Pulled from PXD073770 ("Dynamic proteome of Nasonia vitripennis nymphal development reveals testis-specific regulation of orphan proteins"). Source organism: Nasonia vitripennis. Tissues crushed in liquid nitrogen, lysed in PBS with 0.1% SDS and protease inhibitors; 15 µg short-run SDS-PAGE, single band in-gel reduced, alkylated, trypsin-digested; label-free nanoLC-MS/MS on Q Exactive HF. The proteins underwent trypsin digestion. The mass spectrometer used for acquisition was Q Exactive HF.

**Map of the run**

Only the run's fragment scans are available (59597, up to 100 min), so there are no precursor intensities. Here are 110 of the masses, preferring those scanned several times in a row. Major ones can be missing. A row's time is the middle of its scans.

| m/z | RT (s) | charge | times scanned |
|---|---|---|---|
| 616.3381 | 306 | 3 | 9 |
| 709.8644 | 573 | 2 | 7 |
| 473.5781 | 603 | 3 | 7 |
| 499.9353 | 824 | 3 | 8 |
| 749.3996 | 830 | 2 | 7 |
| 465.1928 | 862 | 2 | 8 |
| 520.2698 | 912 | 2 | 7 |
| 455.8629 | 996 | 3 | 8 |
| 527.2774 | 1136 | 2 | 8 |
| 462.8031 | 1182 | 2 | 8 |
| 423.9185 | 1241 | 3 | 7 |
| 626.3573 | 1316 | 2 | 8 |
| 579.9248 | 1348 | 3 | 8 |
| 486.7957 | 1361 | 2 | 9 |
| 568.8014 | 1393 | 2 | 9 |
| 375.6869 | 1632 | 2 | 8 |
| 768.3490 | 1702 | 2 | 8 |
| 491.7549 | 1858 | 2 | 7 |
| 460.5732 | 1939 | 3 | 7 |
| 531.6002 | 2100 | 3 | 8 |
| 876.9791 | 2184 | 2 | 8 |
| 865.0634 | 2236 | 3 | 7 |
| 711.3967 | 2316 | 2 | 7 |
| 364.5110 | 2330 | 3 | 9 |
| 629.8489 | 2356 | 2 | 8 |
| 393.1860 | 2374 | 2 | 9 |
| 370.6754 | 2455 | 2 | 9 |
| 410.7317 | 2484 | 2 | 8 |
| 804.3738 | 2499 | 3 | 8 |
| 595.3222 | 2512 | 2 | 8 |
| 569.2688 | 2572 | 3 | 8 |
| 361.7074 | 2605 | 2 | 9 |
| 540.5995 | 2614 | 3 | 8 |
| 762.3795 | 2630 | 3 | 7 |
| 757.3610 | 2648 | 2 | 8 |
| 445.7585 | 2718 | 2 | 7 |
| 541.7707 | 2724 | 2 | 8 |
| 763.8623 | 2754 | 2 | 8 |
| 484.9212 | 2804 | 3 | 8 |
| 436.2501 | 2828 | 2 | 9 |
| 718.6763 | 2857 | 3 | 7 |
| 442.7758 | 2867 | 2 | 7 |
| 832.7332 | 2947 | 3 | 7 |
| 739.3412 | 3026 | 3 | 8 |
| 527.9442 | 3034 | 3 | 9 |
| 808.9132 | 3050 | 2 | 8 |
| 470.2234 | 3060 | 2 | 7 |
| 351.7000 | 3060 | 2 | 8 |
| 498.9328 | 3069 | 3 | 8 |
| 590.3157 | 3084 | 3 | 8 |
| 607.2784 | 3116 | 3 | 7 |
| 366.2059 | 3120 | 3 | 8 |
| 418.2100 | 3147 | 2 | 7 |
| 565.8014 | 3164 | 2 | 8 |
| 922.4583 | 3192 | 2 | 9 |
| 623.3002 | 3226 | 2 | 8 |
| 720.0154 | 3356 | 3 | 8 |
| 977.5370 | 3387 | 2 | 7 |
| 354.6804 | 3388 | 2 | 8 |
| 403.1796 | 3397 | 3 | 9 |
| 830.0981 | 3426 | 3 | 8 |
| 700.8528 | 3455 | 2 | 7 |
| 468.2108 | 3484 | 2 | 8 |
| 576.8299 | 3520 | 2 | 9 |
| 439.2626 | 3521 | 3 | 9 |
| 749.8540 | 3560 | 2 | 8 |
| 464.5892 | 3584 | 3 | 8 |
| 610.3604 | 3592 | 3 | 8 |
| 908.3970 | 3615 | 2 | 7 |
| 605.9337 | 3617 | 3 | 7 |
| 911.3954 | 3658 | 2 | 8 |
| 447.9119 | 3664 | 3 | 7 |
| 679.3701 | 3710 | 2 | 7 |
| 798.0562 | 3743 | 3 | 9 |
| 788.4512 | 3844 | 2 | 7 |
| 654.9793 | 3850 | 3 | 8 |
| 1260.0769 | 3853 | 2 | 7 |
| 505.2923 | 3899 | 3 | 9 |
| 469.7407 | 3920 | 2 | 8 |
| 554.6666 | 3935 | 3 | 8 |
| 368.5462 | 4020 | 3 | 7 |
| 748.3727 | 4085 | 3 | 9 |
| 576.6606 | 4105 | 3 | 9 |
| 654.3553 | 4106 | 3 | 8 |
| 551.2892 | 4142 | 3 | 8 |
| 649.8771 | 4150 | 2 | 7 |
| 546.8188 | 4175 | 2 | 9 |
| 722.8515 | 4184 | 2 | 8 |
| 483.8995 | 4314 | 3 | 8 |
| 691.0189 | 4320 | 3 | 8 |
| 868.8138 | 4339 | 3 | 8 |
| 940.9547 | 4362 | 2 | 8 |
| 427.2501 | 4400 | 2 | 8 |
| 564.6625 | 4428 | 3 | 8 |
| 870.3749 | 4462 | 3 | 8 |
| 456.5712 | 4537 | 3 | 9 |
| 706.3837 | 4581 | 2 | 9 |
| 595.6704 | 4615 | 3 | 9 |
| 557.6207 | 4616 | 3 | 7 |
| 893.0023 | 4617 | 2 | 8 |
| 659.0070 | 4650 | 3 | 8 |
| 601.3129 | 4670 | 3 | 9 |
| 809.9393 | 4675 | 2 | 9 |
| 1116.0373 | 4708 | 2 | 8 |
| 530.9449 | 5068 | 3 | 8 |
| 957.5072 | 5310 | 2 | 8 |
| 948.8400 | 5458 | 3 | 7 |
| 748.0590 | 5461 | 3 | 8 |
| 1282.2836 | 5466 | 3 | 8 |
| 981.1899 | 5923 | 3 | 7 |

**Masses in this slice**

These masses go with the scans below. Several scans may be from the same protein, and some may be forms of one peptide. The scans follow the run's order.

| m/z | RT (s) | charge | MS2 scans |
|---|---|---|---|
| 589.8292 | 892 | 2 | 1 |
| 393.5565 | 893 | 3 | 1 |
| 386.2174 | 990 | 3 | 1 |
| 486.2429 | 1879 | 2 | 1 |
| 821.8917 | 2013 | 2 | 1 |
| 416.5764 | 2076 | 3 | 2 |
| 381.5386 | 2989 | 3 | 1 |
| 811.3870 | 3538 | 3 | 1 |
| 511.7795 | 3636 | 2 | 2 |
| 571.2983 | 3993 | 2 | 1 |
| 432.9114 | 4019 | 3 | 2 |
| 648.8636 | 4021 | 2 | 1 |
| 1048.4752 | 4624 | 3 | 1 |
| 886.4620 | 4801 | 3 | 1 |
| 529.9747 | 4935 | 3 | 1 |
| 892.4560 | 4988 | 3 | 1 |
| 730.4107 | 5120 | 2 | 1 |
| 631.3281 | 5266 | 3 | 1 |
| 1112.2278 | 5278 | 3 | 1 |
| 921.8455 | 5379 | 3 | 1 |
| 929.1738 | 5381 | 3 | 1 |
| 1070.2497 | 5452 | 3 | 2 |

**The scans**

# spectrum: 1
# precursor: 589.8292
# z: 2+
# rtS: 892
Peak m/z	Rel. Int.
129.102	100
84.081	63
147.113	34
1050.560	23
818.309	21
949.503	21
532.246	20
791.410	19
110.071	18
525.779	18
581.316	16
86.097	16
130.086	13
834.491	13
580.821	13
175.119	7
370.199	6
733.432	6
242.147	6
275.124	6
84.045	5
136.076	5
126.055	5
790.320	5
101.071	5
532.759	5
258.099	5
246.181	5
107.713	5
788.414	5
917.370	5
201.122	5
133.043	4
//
Peptide candidates: {"KTDTSVRPFK": 0.99}
Source protein: Epoxide hydrolase (100119048, A0A7M7G3T1)
Annotation: imm K-17 84.08; y_1-18 129.10; y_1-17 130.09; y_1 147.11; y_9^2 525.78; precursor-18^2 580.82; precursor-17^2 581.32; y_6 733.43; b_7 788.41; y_7 834.49; y_8 949.50; y_9 1050.56

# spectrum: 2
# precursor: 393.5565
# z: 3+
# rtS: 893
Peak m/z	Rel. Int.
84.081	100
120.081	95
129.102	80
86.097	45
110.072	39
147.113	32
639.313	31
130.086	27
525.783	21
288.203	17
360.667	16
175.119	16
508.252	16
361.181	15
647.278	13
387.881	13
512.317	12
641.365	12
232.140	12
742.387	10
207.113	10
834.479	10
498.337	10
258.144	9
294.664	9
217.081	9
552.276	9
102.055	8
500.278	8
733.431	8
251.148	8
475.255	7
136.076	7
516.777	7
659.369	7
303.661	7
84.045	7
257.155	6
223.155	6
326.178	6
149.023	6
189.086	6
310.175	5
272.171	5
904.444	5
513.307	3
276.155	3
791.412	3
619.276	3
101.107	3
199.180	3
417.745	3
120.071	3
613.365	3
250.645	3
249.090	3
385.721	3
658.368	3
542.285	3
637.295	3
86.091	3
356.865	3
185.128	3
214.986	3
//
Same neutral mass as scan 1, in a different charge state and at about the same time. Shared peaks include scan 1's y_1, y_6, y_7 and y_9^2.
Peptide candidates: {"KTDTSVRPFK": 0.99}
Source protein: Epoxide hydrolase (100119048, A0A7M7G3T1)
Annotation: imm K-17 84.08; a_1 101.11; imm F 120.08; y_1-18 129.10; y_1-17 130.09; y_1 147.11; precursor-17^3 387.88; y_7^2 417.75; y_8^2 475.26; b_9^2 516.78; y_9^2 525.78; y_6 733.43; y_7 834.48

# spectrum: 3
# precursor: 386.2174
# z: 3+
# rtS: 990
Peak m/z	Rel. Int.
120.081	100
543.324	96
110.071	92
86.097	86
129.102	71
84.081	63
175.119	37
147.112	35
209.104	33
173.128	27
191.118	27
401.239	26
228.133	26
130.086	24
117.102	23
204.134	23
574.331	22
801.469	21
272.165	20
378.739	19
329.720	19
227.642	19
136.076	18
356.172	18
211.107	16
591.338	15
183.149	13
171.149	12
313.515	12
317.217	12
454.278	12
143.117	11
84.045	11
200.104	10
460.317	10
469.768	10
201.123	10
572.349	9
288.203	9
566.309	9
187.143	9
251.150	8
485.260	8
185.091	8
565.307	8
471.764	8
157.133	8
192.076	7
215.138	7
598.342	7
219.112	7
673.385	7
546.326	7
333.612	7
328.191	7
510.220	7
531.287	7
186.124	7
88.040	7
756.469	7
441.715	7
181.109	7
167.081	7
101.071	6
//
Peptide candidates: {"FAHPLHHLGK": 0.99}
Source protein: Thioredoxin domain-containing protein (A0A7M7QAX4)
Annotation: imm K-17 84.08; imm L/I 86.10; imm H 110.07; imm F 120.08; y_1-18 129.10; y_1-17 130.09; y_1 147.11; AH-28 internal 181.11; y_2-18 186.12; a_2 191.12; y_2 204.13; AH internal 209.10; b_2 219.11; y_4^2 227.64; LH internal 251.15; y_8^3 313.52; y_3 317.22; b_3 356.17; y_7^2 401.24; y_4 454.28; y_8^2 469.77; HPLH internal 485.26; b_5 566.31; y_5 591.34; PLHHL internal 598.34; y_7 801.47

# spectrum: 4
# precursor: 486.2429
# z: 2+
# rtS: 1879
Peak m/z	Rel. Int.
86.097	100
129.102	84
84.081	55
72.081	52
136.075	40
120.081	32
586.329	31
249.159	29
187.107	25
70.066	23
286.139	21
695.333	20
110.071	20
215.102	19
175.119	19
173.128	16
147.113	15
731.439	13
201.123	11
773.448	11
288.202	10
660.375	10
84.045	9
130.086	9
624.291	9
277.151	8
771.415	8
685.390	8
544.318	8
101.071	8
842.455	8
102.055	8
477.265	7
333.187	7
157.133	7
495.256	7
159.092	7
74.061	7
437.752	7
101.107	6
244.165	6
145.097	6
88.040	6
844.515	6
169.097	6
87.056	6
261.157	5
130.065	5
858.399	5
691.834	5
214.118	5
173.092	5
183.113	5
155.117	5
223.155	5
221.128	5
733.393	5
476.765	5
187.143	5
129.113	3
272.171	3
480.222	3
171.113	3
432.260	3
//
Peptide candidates: {"IYAESFNK": 0.90}
Source protein: Epoxide hydrolase (100119048, A0A7M7G3T1)
Annotation: imm E-18 84.05; imm K-17 84.08; imm L/I 86.10; imm N 87.06; imm K 101.11; imm E 102.06; imm F 120.08; y_1-18 129.10; y_1-17 130.09; imm Y 136.08; y_1 147.11; a_2 249.16; y_2 261.16; b_2 277.15; y_4 495.26; y_5 624.29; y_6 695.33; y_7 858.40

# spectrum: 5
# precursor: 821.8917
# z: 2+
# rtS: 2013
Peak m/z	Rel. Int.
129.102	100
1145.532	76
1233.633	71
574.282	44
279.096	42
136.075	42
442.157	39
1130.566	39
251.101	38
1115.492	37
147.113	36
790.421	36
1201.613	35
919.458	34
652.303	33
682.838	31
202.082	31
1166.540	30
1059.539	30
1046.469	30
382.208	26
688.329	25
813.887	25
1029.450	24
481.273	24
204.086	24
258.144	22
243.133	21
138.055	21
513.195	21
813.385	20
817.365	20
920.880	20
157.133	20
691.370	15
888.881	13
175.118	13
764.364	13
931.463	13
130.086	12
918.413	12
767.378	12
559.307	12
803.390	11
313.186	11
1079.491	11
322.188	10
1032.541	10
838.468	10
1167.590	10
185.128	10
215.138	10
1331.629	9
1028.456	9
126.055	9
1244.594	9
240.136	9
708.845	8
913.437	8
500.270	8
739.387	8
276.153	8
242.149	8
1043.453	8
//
Peptide candidates: {"DYYAAQEQERLEK": 0.99}
Source protein: Epoxide hydrolase (100119048, A0A7M7G3T1)
Annotation: y_1-18 129.10; y_1-17 130.09; imm Y 136.08; y_1 147.11; a_2 251.10; y_2-18 258.14; y_2 276.15; b_2 279.10; b_3 442.16; b_4 513.20; y_11^2 682.84; y_12^2 764.36; y_7 931.46; y_8 1059.54; y_9 1130.57; y_10 1201.61
Looks chimeric with: AIQSVVQTENPSNEK/2 at m/z 822.41, with b_2 185.13; b_3 313.19; y_5 574.28; y_7 817.37; y_8 918.41; y_9 1046.47; y_10 1145.53; b_11 1167.59; y_12 1331.63

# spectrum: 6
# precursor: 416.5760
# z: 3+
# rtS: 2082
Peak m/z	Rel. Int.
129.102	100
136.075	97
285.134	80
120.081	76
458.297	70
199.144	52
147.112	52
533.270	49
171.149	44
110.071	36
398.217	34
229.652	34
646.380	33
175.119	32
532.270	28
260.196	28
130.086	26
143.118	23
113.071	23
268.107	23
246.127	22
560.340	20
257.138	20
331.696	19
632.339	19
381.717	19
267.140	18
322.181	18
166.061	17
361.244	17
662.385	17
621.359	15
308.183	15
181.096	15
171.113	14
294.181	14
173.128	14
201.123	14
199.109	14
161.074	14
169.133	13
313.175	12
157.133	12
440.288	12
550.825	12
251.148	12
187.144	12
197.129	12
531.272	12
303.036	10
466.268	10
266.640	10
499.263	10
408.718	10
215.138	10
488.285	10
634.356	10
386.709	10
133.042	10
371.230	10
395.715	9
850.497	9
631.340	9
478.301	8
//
Peptide candidates: {"FHITKYPTLK": 0.99}
Source protein: Thioredoxin domain-containing protein (A0A7M7QAX4)
Annotation: imm H 110.07; imm F 120.08; y_1-18 129.10; y_1-17 130.09; imm Y 136.08; y_1 147.11; PT-28 internal 171.11; PT-18 internal 181.10; IT-28 internal 187.14; IT-18 internal 197.13; PT internal 199.11; IT internal 215.14; y_4^2 229.65; HI internal 251.15; a_2 257.14; y_2 260.20; b_2 285.13; y_3 361.24; b_6-18^2 386.71; b_6^2 395.72; b_3 398.22; y_4-18 440.29; y_4 458.30; b_4 499.26; y_9^2 550.83; y_5 621.36; y_7 850.50

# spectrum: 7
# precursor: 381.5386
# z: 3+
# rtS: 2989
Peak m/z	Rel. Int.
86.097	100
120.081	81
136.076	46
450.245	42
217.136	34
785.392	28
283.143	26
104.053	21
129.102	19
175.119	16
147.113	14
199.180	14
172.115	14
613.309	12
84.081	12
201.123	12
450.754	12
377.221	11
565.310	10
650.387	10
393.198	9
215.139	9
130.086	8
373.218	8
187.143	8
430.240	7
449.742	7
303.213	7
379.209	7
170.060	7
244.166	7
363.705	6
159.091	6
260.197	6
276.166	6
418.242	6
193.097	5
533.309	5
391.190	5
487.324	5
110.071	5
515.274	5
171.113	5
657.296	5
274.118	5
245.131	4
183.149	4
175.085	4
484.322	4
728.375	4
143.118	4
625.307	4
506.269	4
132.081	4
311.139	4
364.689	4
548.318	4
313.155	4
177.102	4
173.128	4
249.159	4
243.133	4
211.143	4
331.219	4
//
Peptide candidates: {"MIIGYFDRK": 0.99}
Source protein: Thioredoxin domain-containing protein (A0A7M7QAX4)
Annotation: imm K-17 84.08; imm L/I 86.10; imm M 104.05; imm F 120.08; y_1-18 129.10; y_1-17 130.09; imm Y 136.08; IG-28 internal 143.12; y_1 147.11; IG internal 171.11; a_2 217.14; b_2 245.13; YF-28 internal 283.14; y_2 303.21; YF internal 311.14; y_5^2 364.69; y_6^2 393.20; y_3 418.24; y_7^2 449.74; y_4 565.31; y_5 728.38; y_6 785.39

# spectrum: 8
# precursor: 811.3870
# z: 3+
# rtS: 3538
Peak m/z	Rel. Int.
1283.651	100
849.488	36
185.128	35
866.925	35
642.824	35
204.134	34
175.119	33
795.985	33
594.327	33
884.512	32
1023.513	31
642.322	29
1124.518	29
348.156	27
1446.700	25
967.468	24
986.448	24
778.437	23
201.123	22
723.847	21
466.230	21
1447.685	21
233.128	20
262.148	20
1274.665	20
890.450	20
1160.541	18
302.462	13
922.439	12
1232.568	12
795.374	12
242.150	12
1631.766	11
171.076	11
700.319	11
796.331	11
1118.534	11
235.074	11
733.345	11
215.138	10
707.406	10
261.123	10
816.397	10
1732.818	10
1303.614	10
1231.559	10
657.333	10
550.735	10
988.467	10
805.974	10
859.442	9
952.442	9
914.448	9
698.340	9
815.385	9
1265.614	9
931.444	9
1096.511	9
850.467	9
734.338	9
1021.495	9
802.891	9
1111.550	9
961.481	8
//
Peptide candidates: none found

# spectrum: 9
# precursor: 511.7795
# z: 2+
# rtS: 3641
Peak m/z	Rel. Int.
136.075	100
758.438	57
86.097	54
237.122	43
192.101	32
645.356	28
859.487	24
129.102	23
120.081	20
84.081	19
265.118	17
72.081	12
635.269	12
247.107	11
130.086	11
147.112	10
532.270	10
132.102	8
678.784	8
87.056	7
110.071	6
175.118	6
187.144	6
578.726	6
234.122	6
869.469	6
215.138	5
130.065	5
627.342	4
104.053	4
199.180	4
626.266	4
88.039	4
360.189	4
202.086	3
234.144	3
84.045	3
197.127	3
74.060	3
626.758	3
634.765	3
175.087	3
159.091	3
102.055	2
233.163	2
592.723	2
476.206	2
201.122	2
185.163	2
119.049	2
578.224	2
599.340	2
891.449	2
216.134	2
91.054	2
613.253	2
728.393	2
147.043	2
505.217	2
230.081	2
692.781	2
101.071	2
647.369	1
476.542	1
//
Peptide candidates: {"YTLLRDEL": 0.99}
Source protein: Thioredoxin domain-containing protein (A0A7M7QAX4)
Annotation: imm T 74.06; imm E-18 84.05; imm L/I 86.10; imm D 88.04; imm E 102.06; y_1 132.10; imm Y 136.08; TL-28 internal 187.14; TL-18 internal 197.13; TL internal 215.14; a_2 237.12; b_2-18 247.11; b_2 265.12; b_3-18 360.19; y_4 532.27; y_5-18 627.34; y_5 645.36; y_6 758.44; y_7 859.49; b_7 891.45

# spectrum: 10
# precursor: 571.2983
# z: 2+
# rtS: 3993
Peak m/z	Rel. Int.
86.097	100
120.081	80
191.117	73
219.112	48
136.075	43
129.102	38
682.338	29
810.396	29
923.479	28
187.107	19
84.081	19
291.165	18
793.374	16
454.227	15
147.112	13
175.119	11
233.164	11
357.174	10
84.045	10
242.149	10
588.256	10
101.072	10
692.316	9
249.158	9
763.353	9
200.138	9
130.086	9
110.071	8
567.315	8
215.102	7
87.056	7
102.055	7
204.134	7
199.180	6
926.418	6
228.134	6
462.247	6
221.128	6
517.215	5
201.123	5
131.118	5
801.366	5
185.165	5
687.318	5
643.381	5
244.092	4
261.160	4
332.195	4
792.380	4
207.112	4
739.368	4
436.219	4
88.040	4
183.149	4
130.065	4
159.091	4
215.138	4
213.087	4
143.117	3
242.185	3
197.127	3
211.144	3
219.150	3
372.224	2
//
Peptide candidates: {"AFLQDLYSGK": 0.99}
Source protein: Thioredoxin domain-containing protein (A0A7M7QAX4)
Annotation: imm Q-17 84.05; imm K-17 84.08; imm L/I 86.10; imm D 88.04; imm Q 101.07; imm F 120.08; y_1-18 129.10; y_1-17 130.09; imm Y 136.08; y_1 147.11; y_2-17 187.11; a_2 191.12; y_2 204.13; b_2 219.11; FL-28 internal 233.16; LQ internal 242.15; QD internal 244.09; FL internal 261.16; y_3 291.17; b_3 332.20; LQD internal 357.17; y_4-18 436.22; y_4 454.23; y_8^2 462.25; y_5 567.32; y_6 682.34; y_7-18 792.38; y_7-17 793.37; y_7 810.40; y_8 923.48

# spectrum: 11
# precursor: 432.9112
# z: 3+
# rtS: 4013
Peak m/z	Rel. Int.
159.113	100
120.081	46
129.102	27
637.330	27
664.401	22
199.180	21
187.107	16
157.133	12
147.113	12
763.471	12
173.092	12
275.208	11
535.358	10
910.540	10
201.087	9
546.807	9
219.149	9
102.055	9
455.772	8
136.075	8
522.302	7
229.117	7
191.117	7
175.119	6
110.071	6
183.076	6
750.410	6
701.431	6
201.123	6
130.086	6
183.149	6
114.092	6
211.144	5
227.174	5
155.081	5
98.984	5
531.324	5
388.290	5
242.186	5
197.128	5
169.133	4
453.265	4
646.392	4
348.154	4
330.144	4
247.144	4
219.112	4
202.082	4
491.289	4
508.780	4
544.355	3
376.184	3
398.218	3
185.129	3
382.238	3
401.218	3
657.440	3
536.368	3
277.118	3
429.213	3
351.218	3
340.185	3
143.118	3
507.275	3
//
Peptide candidates: {"SVEAFVEFIKK": 0.99}
Source protein: Thioredoxin domain-containing protein (A0A7M7QAX4)
Annotation: imm E 102.06; imm F 120.08; y_1-18 129.10; y_1-17 130.09; y_1 147.11; a_2 159.11; EA-28 internal 173.09; EA-18 internal 183.08; b_2 187.11; AF-28 internal 191.12; EA internal 201.09; VE-28 internal 201.12; AF internal 219.11; FV-28 internal 219.15; VE internal 229.12; IK internal 242.19; FV internal 247.14; y_2 275.21; EF internal 277.12; EAF-18 internal 330.14; EAF internal 348.15; FVE internal 376.18; y_6^2 382.24; y_3 388.29; y_7^2 455.77; y_8^2 491.29; y_4 535.36; y_9-18^2 546.81; y_5-18 646.39; y_5 664.40; y_6 763.47; y_7 910.54

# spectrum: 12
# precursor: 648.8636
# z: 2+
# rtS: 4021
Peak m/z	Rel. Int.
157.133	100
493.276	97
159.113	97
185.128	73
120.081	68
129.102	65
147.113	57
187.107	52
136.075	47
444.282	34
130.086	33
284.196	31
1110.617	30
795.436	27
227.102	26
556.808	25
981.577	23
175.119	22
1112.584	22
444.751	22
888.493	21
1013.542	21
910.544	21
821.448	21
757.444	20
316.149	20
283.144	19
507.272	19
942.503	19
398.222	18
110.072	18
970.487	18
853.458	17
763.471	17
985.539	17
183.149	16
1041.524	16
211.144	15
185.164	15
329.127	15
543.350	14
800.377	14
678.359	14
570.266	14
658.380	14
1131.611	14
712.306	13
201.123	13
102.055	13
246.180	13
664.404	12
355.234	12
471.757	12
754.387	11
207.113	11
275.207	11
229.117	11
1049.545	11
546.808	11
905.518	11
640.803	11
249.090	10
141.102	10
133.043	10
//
The same neutral mass as scan 11, in a different charge state and at about the same time. Shared peaks include that scan's b_2, y_1, y_2, y_5, y_6 and y_7.
Peptide candidates: {"SVEAFVEFIKK": 0.99}
Source protein: Thioredoxin domain-containing protein (A0A7M7QAX4)
Annotation: imm E 102.06; imm F 120.08; y_1-18 129.10; y_1-17 130.09; y_1 147.11; a_2 159.11; b_2 187.11; y_2 275.21; b_3 316.15; y_9-18^2 546.81; y_5 664.40; y_6 763.47; y_7 910.54; y_8 981.58; y_9 1110.62

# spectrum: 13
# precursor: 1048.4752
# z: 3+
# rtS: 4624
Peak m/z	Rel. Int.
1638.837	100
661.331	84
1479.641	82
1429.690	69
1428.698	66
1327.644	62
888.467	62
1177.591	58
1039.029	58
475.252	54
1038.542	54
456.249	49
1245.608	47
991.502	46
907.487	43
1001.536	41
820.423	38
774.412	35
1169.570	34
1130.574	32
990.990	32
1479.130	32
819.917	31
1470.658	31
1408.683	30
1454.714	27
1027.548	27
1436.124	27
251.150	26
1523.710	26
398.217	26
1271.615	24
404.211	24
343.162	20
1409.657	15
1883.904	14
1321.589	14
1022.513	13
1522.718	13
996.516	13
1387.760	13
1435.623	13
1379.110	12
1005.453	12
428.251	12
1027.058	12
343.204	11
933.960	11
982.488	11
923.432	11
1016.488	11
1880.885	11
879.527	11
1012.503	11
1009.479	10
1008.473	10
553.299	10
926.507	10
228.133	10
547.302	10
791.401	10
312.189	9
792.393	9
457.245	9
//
Peptide candidates: {"ALSNDDDETYHGSLTNYDELNIWAQEK picked at isotope +2": 0.98}
Source protein: Thioredoxin domain-containing protein (A0A7M7QAX4)
Annotation: y_3 404.21; y_4-18 457.25; y_4 475.25; y_5 661.33; y_6 774.41; y_7 888.47; y_8 1001.54; y_17^2 1009.48; y_9 1130.57; y_10 1245.61; y_11 1408.68; y_24^2 1435.62; y_24^2+i 1436.12; y_25^2 1479.13; y_25^2+i 1479.64; y_12 1522.72; y_12+i 1523.71; y_16 1880.89

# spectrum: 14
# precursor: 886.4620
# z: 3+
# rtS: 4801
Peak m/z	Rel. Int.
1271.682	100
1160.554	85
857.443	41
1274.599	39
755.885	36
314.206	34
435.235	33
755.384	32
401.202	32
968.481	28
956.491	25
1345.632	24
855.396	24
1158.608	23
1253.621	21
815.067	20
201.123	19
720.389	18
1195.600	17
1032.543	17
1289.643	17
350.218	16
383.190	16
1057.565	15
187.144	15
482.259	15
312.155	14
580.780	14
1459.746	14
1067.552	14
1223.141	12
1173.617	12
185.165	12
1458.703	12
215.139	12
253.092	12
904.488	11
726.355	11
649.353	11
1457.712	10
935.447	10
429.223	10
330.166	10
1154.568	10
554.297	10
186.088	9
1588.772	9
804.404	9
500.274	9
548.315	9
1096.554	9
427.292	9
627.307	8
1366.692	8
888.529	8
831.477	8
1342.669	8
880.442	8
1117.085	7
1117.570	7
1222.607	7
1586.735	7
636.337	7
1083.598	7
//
Peptide candidates: no peptide assigned
A peptide near this m/z would explain some peaks: VIHDNFEIVEGLMTTVHATTATQK/3 at m/z 885.79, with b_3 350.22; y_6 649.35; y_7 720.39; b_6 726.36; b_7 855.40; y_8 857.44; b_8 968.48; y_10 1057.57; b_9 1067.55; y_11 1158.61; b_11 1253.62; b_12 1366.69

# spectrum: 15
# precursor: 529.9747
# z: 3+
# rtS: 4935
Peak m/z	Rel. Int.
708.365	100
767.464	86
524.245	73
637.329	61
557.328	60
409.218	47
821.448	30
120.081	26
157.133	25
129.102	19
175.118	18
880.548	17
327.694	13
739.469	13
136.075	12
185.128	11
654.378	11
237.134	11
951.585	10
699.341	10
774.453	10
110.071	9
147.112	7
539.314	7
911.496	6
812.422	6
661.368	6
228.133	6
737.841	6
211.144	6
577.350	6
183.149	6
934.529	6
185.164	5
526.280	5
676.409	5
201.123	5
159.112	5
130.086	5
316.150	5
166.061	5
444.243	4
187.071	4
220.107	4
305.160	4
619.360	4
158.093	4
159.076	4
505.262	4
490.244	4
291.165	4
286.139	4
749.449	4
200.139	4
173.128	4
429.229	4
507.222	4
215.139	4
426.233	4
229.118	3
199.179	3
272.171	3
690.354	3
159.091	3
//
Peptide candidates: {"KLSDLPLIAIDSFR": 0.99}
Source protein: Thioredoxin domain-containing protein (A0A7M7QAX4)
Annotation: imm F 120.08; IA-28 internal 157.13; y_1-17 158.09; LS-28 internal 173.13; y_1 175.12; LP-28 internal 183.15; IA internal 185.13; LS internal 201.12; LP internal 211.14; DL internal 229.12; y_2-17 305.16; LSD internal 316.15; b_6^2 327.69; y_3 409.22; b_4-18 426.23; b_4 444.24; y_4-17 507.22; y_4 524.25; b_5-18 539.31; b_5 557.33; y_5 637.33; b_6 654.38; y_6-18 690.35; y_6 708.37; a_7 739.47; b_7-18 749.45; b_7 767.46; y_7 821.45; b_8 880.55; y_8 934.53; b_9 951.59

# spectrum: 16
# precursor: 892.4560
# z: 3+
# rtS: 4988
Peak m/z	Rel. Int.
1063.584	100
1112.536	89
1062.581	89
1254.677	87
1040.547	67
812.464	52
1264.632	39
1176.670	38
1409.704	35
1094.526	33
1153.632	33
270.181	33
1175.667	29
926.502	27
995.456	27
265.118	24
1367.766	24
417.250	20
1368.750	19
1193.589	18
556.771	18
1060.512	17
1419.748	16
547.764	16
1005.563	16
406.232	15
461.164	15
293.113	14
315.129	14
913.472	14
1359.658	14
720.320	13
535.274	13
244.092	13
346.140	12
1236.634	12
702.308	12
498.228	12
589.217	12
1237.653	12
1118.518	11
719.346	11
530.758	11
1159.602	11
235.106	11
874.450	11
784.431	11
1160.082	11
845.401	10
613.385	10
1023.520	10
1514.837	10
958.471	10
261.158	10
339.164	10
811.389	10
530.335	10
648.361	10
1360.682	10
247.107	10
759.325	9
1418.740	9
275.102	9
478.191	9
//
Peptide candidates: {"SDRNFVFEVVAPSLPGFGYSQAASK picked at isotope +2": 0.90}
Source protein: Epoxide hydrolase (100119048, A0A7M7G3T1)
Annotation: VVA internal 270.18; b_8^2 498.23; b_9^2 547.76; y_11^2 556.77; b_6 719.35; y_8 811.39; y_9 958.47; b_8 995.46; b_9 1094.53; y_11 1112.54; b_10 1193.59; a_11 1236.63; b_11 1264.63; y_14 1409.70

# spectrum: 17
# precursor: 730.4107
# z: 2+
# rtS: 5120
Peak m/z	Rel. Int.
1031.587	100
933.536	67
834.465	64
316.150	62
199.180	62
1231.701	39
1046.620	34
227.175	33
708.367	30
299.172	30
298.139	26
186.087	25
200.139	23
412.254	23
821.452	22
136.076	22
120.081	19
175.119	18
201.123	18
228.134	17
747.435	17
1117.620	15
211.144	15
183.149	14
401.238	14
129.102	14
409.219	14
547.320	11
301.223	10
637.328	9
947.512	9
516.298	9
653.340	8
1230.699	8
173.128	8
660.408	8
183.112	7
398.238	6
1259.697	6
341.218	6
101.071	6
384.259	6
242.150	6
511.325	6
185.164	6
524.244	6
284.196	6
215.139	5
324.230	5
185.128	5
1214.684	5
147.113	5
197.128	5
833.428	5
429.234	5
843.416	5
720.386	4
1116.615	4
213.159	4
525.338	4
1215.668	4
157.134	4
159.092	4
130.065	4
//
Relative to scan 15, this peptide measures about 128.10 Da lighter. Shared peaks include scan 15's y_1, y_3, y_4, y_5, y_6 and y_7. Shifted by that mass: that scan's b_4 to 316.15 (b_3 here), b_5 to 429.23 (b_4 here).
Peptide candidates: {"LSDLPLIAIDSFR": 0.99}
Source protein: Thioredoxin domain-containing protein (A0A7M7QAX4)
Annotation: imm F 120.08; a_2 173.13; y_1 175.12; b_2-18 183.11; b_2 201.12; b_3-18 298.14; b_3 316.15; LPL internal 324.23; a_4 401.24; y_3 409.22; b_4 429.23; y_9^2 516.30; y_4 524.24; y_5 637.33; y_6 708.37; y_7 821.45; y_9 1031.59; y_11 1259.70
Looks chimeric with: LIGQIVSSITASLR/2 at m/z 729.44, with b_2 227.18; b_3 284.20; b_4 412.25; b_5 525.34; y_5 547.32; y_6 660.41; y_7 747.44; y_8 834.47; y_9 933.54; y_10 1046.62; y_12 1231.70

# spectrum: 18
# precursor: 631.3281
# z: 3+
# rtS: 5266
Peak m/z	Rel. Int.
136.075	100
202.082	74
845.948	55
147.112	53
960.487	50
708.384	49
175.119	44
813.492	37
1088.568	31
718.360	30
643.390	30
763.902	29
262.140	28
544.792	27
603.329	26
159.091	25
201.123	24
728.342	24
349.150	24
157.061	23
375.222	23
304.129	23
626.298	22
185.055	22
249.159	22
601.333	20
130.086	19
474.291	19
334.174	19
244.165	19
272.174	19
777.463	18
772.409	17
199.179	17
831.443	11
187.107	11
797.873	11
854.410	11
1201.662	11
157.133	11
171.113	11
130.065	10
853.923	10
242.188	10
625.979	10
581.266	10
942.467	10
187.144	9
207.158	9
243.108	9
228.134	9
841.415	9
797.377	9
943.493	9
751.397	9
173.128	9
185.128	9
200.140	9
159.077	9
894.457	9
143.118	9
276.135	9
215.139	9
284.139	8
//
Peptide candidates: {"SNFQDVLKELDEVLDK": 0.99}
Source protein: Poly(A)-specific ribonuclease RNA-binding domain-containing protein (100123255, A0A7M7QH52)
Annotation: y_1-17 130.09; y_1 147.11; b_2-17 185.06; b_2 202.08; LK internal 242.19; y_2 262.14; FQ internal 276.14; b_3 349.15; y_3 375.22; y_4 474.29; y_9^2 544.79; y_10^2 601.33; y_5 603.33; y_12^2 708.38; y_6 718.36; y_13-17^2 763.90; y_13^2 772.41; y_7 831.44; y_14^2 845.95; y_15-17^2 894.46; y_8-18 942.47; y_8 960.49; y_9 1088.57; y_10 1201.66

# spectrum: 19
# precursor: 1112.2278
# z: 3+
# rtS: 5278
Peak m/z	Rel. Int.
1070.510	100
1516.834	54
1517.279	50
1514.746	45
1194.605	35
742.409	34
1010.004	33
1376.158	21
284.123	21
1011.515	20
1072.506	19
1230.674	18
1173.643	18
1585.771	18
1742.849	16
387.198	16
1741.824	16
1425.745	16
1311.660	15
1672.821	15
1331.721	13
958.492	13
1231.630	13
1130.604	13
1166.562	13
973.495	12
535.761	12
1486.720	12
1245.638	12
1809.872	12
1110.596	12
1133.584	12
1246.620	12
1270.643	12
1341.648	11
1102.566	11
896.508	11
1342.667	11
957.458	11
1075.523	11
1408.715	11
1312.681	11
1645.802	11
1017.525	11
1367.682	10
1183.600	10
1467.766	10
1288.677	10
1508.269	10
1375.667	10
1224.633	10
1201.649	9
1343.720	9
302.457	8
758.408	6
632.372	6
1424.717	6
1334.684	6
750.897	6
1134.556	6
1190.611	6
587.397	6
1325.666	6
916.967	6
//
Peptide candidates: {"DSVPSNLNQLLETLHSAPFSIPETENIPDR picked at isotope +1": 0.55, "DSVPSNLN[Deamidated]QLLETLHSAPFSIPETENIPDR": 0.15, "DSVPSN[Deamidated]LNQLLETLHSAPFSIPETENIPDR": 0.15, "anything else": 0.15}
Source protein: Poly(A)-specific ribonuclease RNA-binding domain-containing protein (100123255, A0A7M7QH52)
Annotation, taking the likeliest candidate: b_3-18 284.12; y_3 387.20; y_9^2 535.76; y_27^3 1011.52; y_9 1070.51; y_20^2 1133.58; y_10-17 1166.56; y_10 1183.60; b_23^2 1245.64; y_11 1270.64; y_24^2 1367.68; b_26-18^2 1408.72; y_25^2 1424.72; y_27-17^2 1508.27; y_13 1514.75; y_14 1585.77; y_15 1672.82; y_16 1809.87

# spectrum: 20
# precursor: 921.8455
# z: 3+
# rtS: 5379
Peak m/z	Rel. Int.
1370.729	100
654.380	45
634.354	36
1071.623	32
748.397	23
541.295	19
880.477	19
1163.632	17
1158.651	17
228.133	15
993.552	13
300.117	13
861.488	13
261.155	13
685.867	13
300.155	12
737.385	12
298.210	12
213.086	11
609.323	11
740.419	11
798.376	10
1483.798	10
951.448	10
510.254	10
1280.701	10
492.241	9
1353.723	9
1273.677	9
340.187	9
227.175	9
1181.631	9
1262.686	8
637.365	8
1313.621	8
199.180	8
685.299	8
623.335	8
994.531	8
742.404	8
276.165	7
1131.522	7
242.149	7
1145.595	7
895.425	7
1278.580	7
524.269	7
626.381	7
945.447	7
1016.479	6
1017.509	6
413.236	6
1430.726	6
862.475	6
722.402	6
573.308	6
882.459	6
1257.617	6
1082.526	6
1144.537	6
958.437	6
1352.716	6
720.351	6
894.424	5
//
Peptide candidates: {"LGELQIPEISTVLPDSPLLNPYLNK": 0.99}
Source protein: Poly(A)-specific ribonuclease RNA-binding domain-containing protein (100123255, A0A7M7QH52)
Annotation: LL-28 internal 199.18; PD internal 213.09; LL internal 227.18; LN internal 228.13; LQ internal 242.15; y_2 261.16; PDS internal 300.12; b_3 300.16; IPE internal 340.19; b_4 413.24; PDSPL internal 510.25; b_5-17 524.27; b_5 541.30; PDSPLL internal 623.34; a_6 626.38; y_5 634.35; b_6 654.38; y_12^2 685.87; y_13^2 742.40; y_6 748.40; y_7 861.49; b_8-18 862.48; b_8 880.48; b_9 993.55; y_9 1071.62; y_10 1158.65; b_11-18 1163.63; b_11 1181.63; b_12-18 1262.69; y_11 1273.68; b_12 1280.70; y_12-18 1352.72; y_12-18+i 1353.72; y_12 1370.73; y_13 1483.80

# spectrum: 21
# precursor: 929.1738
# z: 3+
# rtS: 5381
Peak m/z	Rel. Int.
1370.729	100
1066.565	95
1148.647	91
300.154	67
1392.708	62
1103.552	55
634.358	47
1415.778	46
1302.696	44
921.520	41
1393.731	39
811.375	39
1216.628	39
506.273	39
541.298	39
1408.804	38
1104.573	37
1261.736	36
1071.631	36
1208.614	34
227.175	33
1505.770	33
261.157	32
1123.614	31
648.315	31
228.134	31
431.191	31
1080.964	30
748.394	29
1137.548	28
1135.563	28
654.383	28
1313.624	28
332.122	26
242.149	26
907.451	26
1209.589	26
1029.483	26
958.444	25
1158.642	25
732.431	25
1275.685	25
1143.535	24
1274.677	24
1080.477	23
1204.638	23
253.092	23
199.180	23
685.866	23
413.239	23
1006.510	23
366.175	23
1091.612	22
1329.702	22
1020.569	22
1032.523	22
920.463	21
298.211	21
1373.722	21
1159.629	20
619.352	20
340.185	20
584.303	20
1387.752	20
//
Peptide candidates: {"LGELQIPEISTVLPDSPLLNPYLNK, carrying a sodium ion in place of a proton (+21.982 Da) at an undetermined site": 0.40, "anything else": 0.60}
Source protein: Poly(A)-specific ribonuclease RNA-binding domain-containing protein (100123255, A0A7M7QH52), if the peptide is right
Annotation: y_2 261.16; b_3 300.15; b_4 413.24; b_5 541.30; y_5 634.36; b_6 654.38; y_12^2 685.87; y_6 748.39; y_19^2 1066.57; y_9 1071.63; y_10 1158.64; b_12 1302.70; y_12 1370.73; b_13 1415.78

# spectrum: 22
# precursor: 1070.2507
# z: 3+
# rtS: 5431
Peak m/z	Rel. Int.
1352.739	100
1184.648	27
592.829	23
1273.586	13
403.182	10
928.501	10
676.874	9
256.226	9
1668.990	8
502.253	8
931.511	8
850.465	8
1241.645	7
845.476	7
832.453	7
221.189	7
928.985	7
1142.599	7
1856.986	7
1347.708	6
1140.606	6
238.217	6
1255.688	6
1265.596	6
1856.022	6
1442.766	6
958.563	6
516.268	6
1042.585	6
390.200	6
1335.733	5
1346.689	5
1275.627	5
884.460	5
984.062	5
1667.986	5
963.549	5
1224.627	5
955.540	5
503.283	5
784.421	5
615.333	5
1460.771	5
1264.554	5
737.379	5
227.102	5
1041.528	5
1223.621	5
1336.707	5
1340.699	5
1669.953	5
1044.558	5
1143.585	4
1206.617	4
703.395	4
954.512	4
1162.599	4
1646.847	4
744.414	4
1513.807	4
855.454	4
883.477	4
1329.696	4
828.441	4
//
Peptide candidates: unassigned
A peptide near this m/z would explain some peaks: ISSDIVTWALDKLAENVPAPELTQIINEK/3 at m/z 1069.91, with y_3 390.20; b_4 403.18; y_4 503.28; b_5 516.27; b_6 615.33; y_7 845.48; y_8 958.56; y_10 1184.65; y_11 1255.69; b_12 1329.70; y_12 1352.74

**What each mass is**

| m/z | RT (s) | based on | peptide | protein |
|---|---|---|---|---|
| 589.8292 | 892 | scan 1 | KTDTSVRPFK | Epoxide hydrolase (A0A7M7G3T1) |
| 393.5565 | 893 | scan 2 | KTDTSVRPFK | Epoxide hydrolase (A0A7M7G3T1) |
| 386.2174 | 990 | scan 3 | FAHPLHHLGK | Thioredoxin domain-containing protein (A0A7M7QAX4) |
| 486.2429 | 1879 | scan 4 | IYAESFNK | Epoxide hydrolase (A0A7M7G3T1) |
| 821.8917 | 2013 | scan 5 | DYYAAQEQERLEK | Epoxide hydrolase (A0A7M7G3T1) |
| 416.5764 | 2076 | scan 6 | FHITKYPTLK | Thioredoxin domain-containing protein (A0A7M7QAX4) |
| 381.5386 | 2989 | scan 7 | MIIGYFDRK | Thioredoxin domain-containing protein (A0A7M7QAX4) |
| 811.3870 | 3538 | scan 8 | unknown | - |
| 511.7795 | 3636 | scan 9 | YTLLRDEL | Thioredoxin domain-containing protein (A0A7M7QAX4) |
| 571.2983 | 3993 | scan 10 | AFLQDLYSGK | Thioredoxin domain-containing protein (A0A7M7QAX4) |
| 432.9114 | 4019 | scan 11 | SVEAFVEFIKK | Thioredoxin domain-containing protein (A0A7M7QAX4) |
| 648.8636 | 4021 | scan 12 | SVEAFVEFIKK | Thioredoxin domain-containing protein (A0A7M7QAX4) |
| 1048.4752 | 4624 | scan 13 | ALSNDDDETYHGSLTNYDELNIWAQEK picked at isotope +2 | Thioredoxin domain-containing protein (A0A7M7QAX4) |
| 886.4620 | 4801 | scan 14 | unknown | - |
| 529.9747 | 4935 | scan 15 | KLSDLPLIAIDSFR | Thioredoxin domain-containing protein (A0A7M7QAX4) |
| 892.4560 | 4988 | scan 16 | SDRNFVFEVVAPSLPGFGYSQAASK picked at isotope +2 | Epoxide hydrolase (A0A7M7G3T1) |
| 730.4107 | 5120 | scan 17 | LSDLPLIAIDSFR | Thioredoxin domain-containing protein (A0A7M7QAX4) |
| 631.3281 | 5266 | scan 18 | SNFQDVLKELDEVLDK | Poly(A)-specific ribonuclease RNA-binding domain-containing protein (A0A7M7QH52) |
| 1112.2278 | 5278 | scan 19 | DSVPSNLNQLLETLHSAPFSIPETENIPDR picked at isotope +1 (uncertain) | Poly(A)-specific ribonuclease RNA-binding domain-containing protein (A0A7M7QH52) |
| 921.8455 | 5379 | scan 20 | LGELQIPEISTVLPDSPLLNPYLNK | Poly(A)-specific ribonuclease RNA-binding domain-containing protein (A0A7M7QH52) |
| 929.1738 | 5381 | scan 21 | LGELQIPEISTVLPDSPLLNPYLNK + a sodium ion in place of a proton (+21.982 Da) (site open) (only a guess) | Poly(A)-specific ribonuclease RNA-binding domain-containing protein (A0A7M7QH52), if the peptide is right |
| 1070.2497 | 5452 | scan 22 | unknown | - |

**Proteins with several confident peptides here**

- Scans 1, 2, 4, 5 and 16: 4 peptides of Epoxide hydrolase (100119048, A0A7M7G3T1). These scans cover residues 44-53, 172-196, 370-377 and 451-463 of its 466 residues.
- Scans 3, 6, 7, 9, 10, 11, 12, 13, 15 and 17: 9 peptides of Thioredoxin domain-containing protein (A0A7M7QAX4). These scans cover residues 105-114, 131-141, 165-173, 236-262, 326-349, 368-377 and 419-426 of its 426 residues.
- Scans 18, 19 and 20: 3 peptides of Poly(A)-specific ribonuclease RNA-binding domain-containing protein (100123255, A0A7M7QH52). These scans cover residues 6-21, 322-351 and 381-405 of its 780 residues. Scan 21 may belong here too.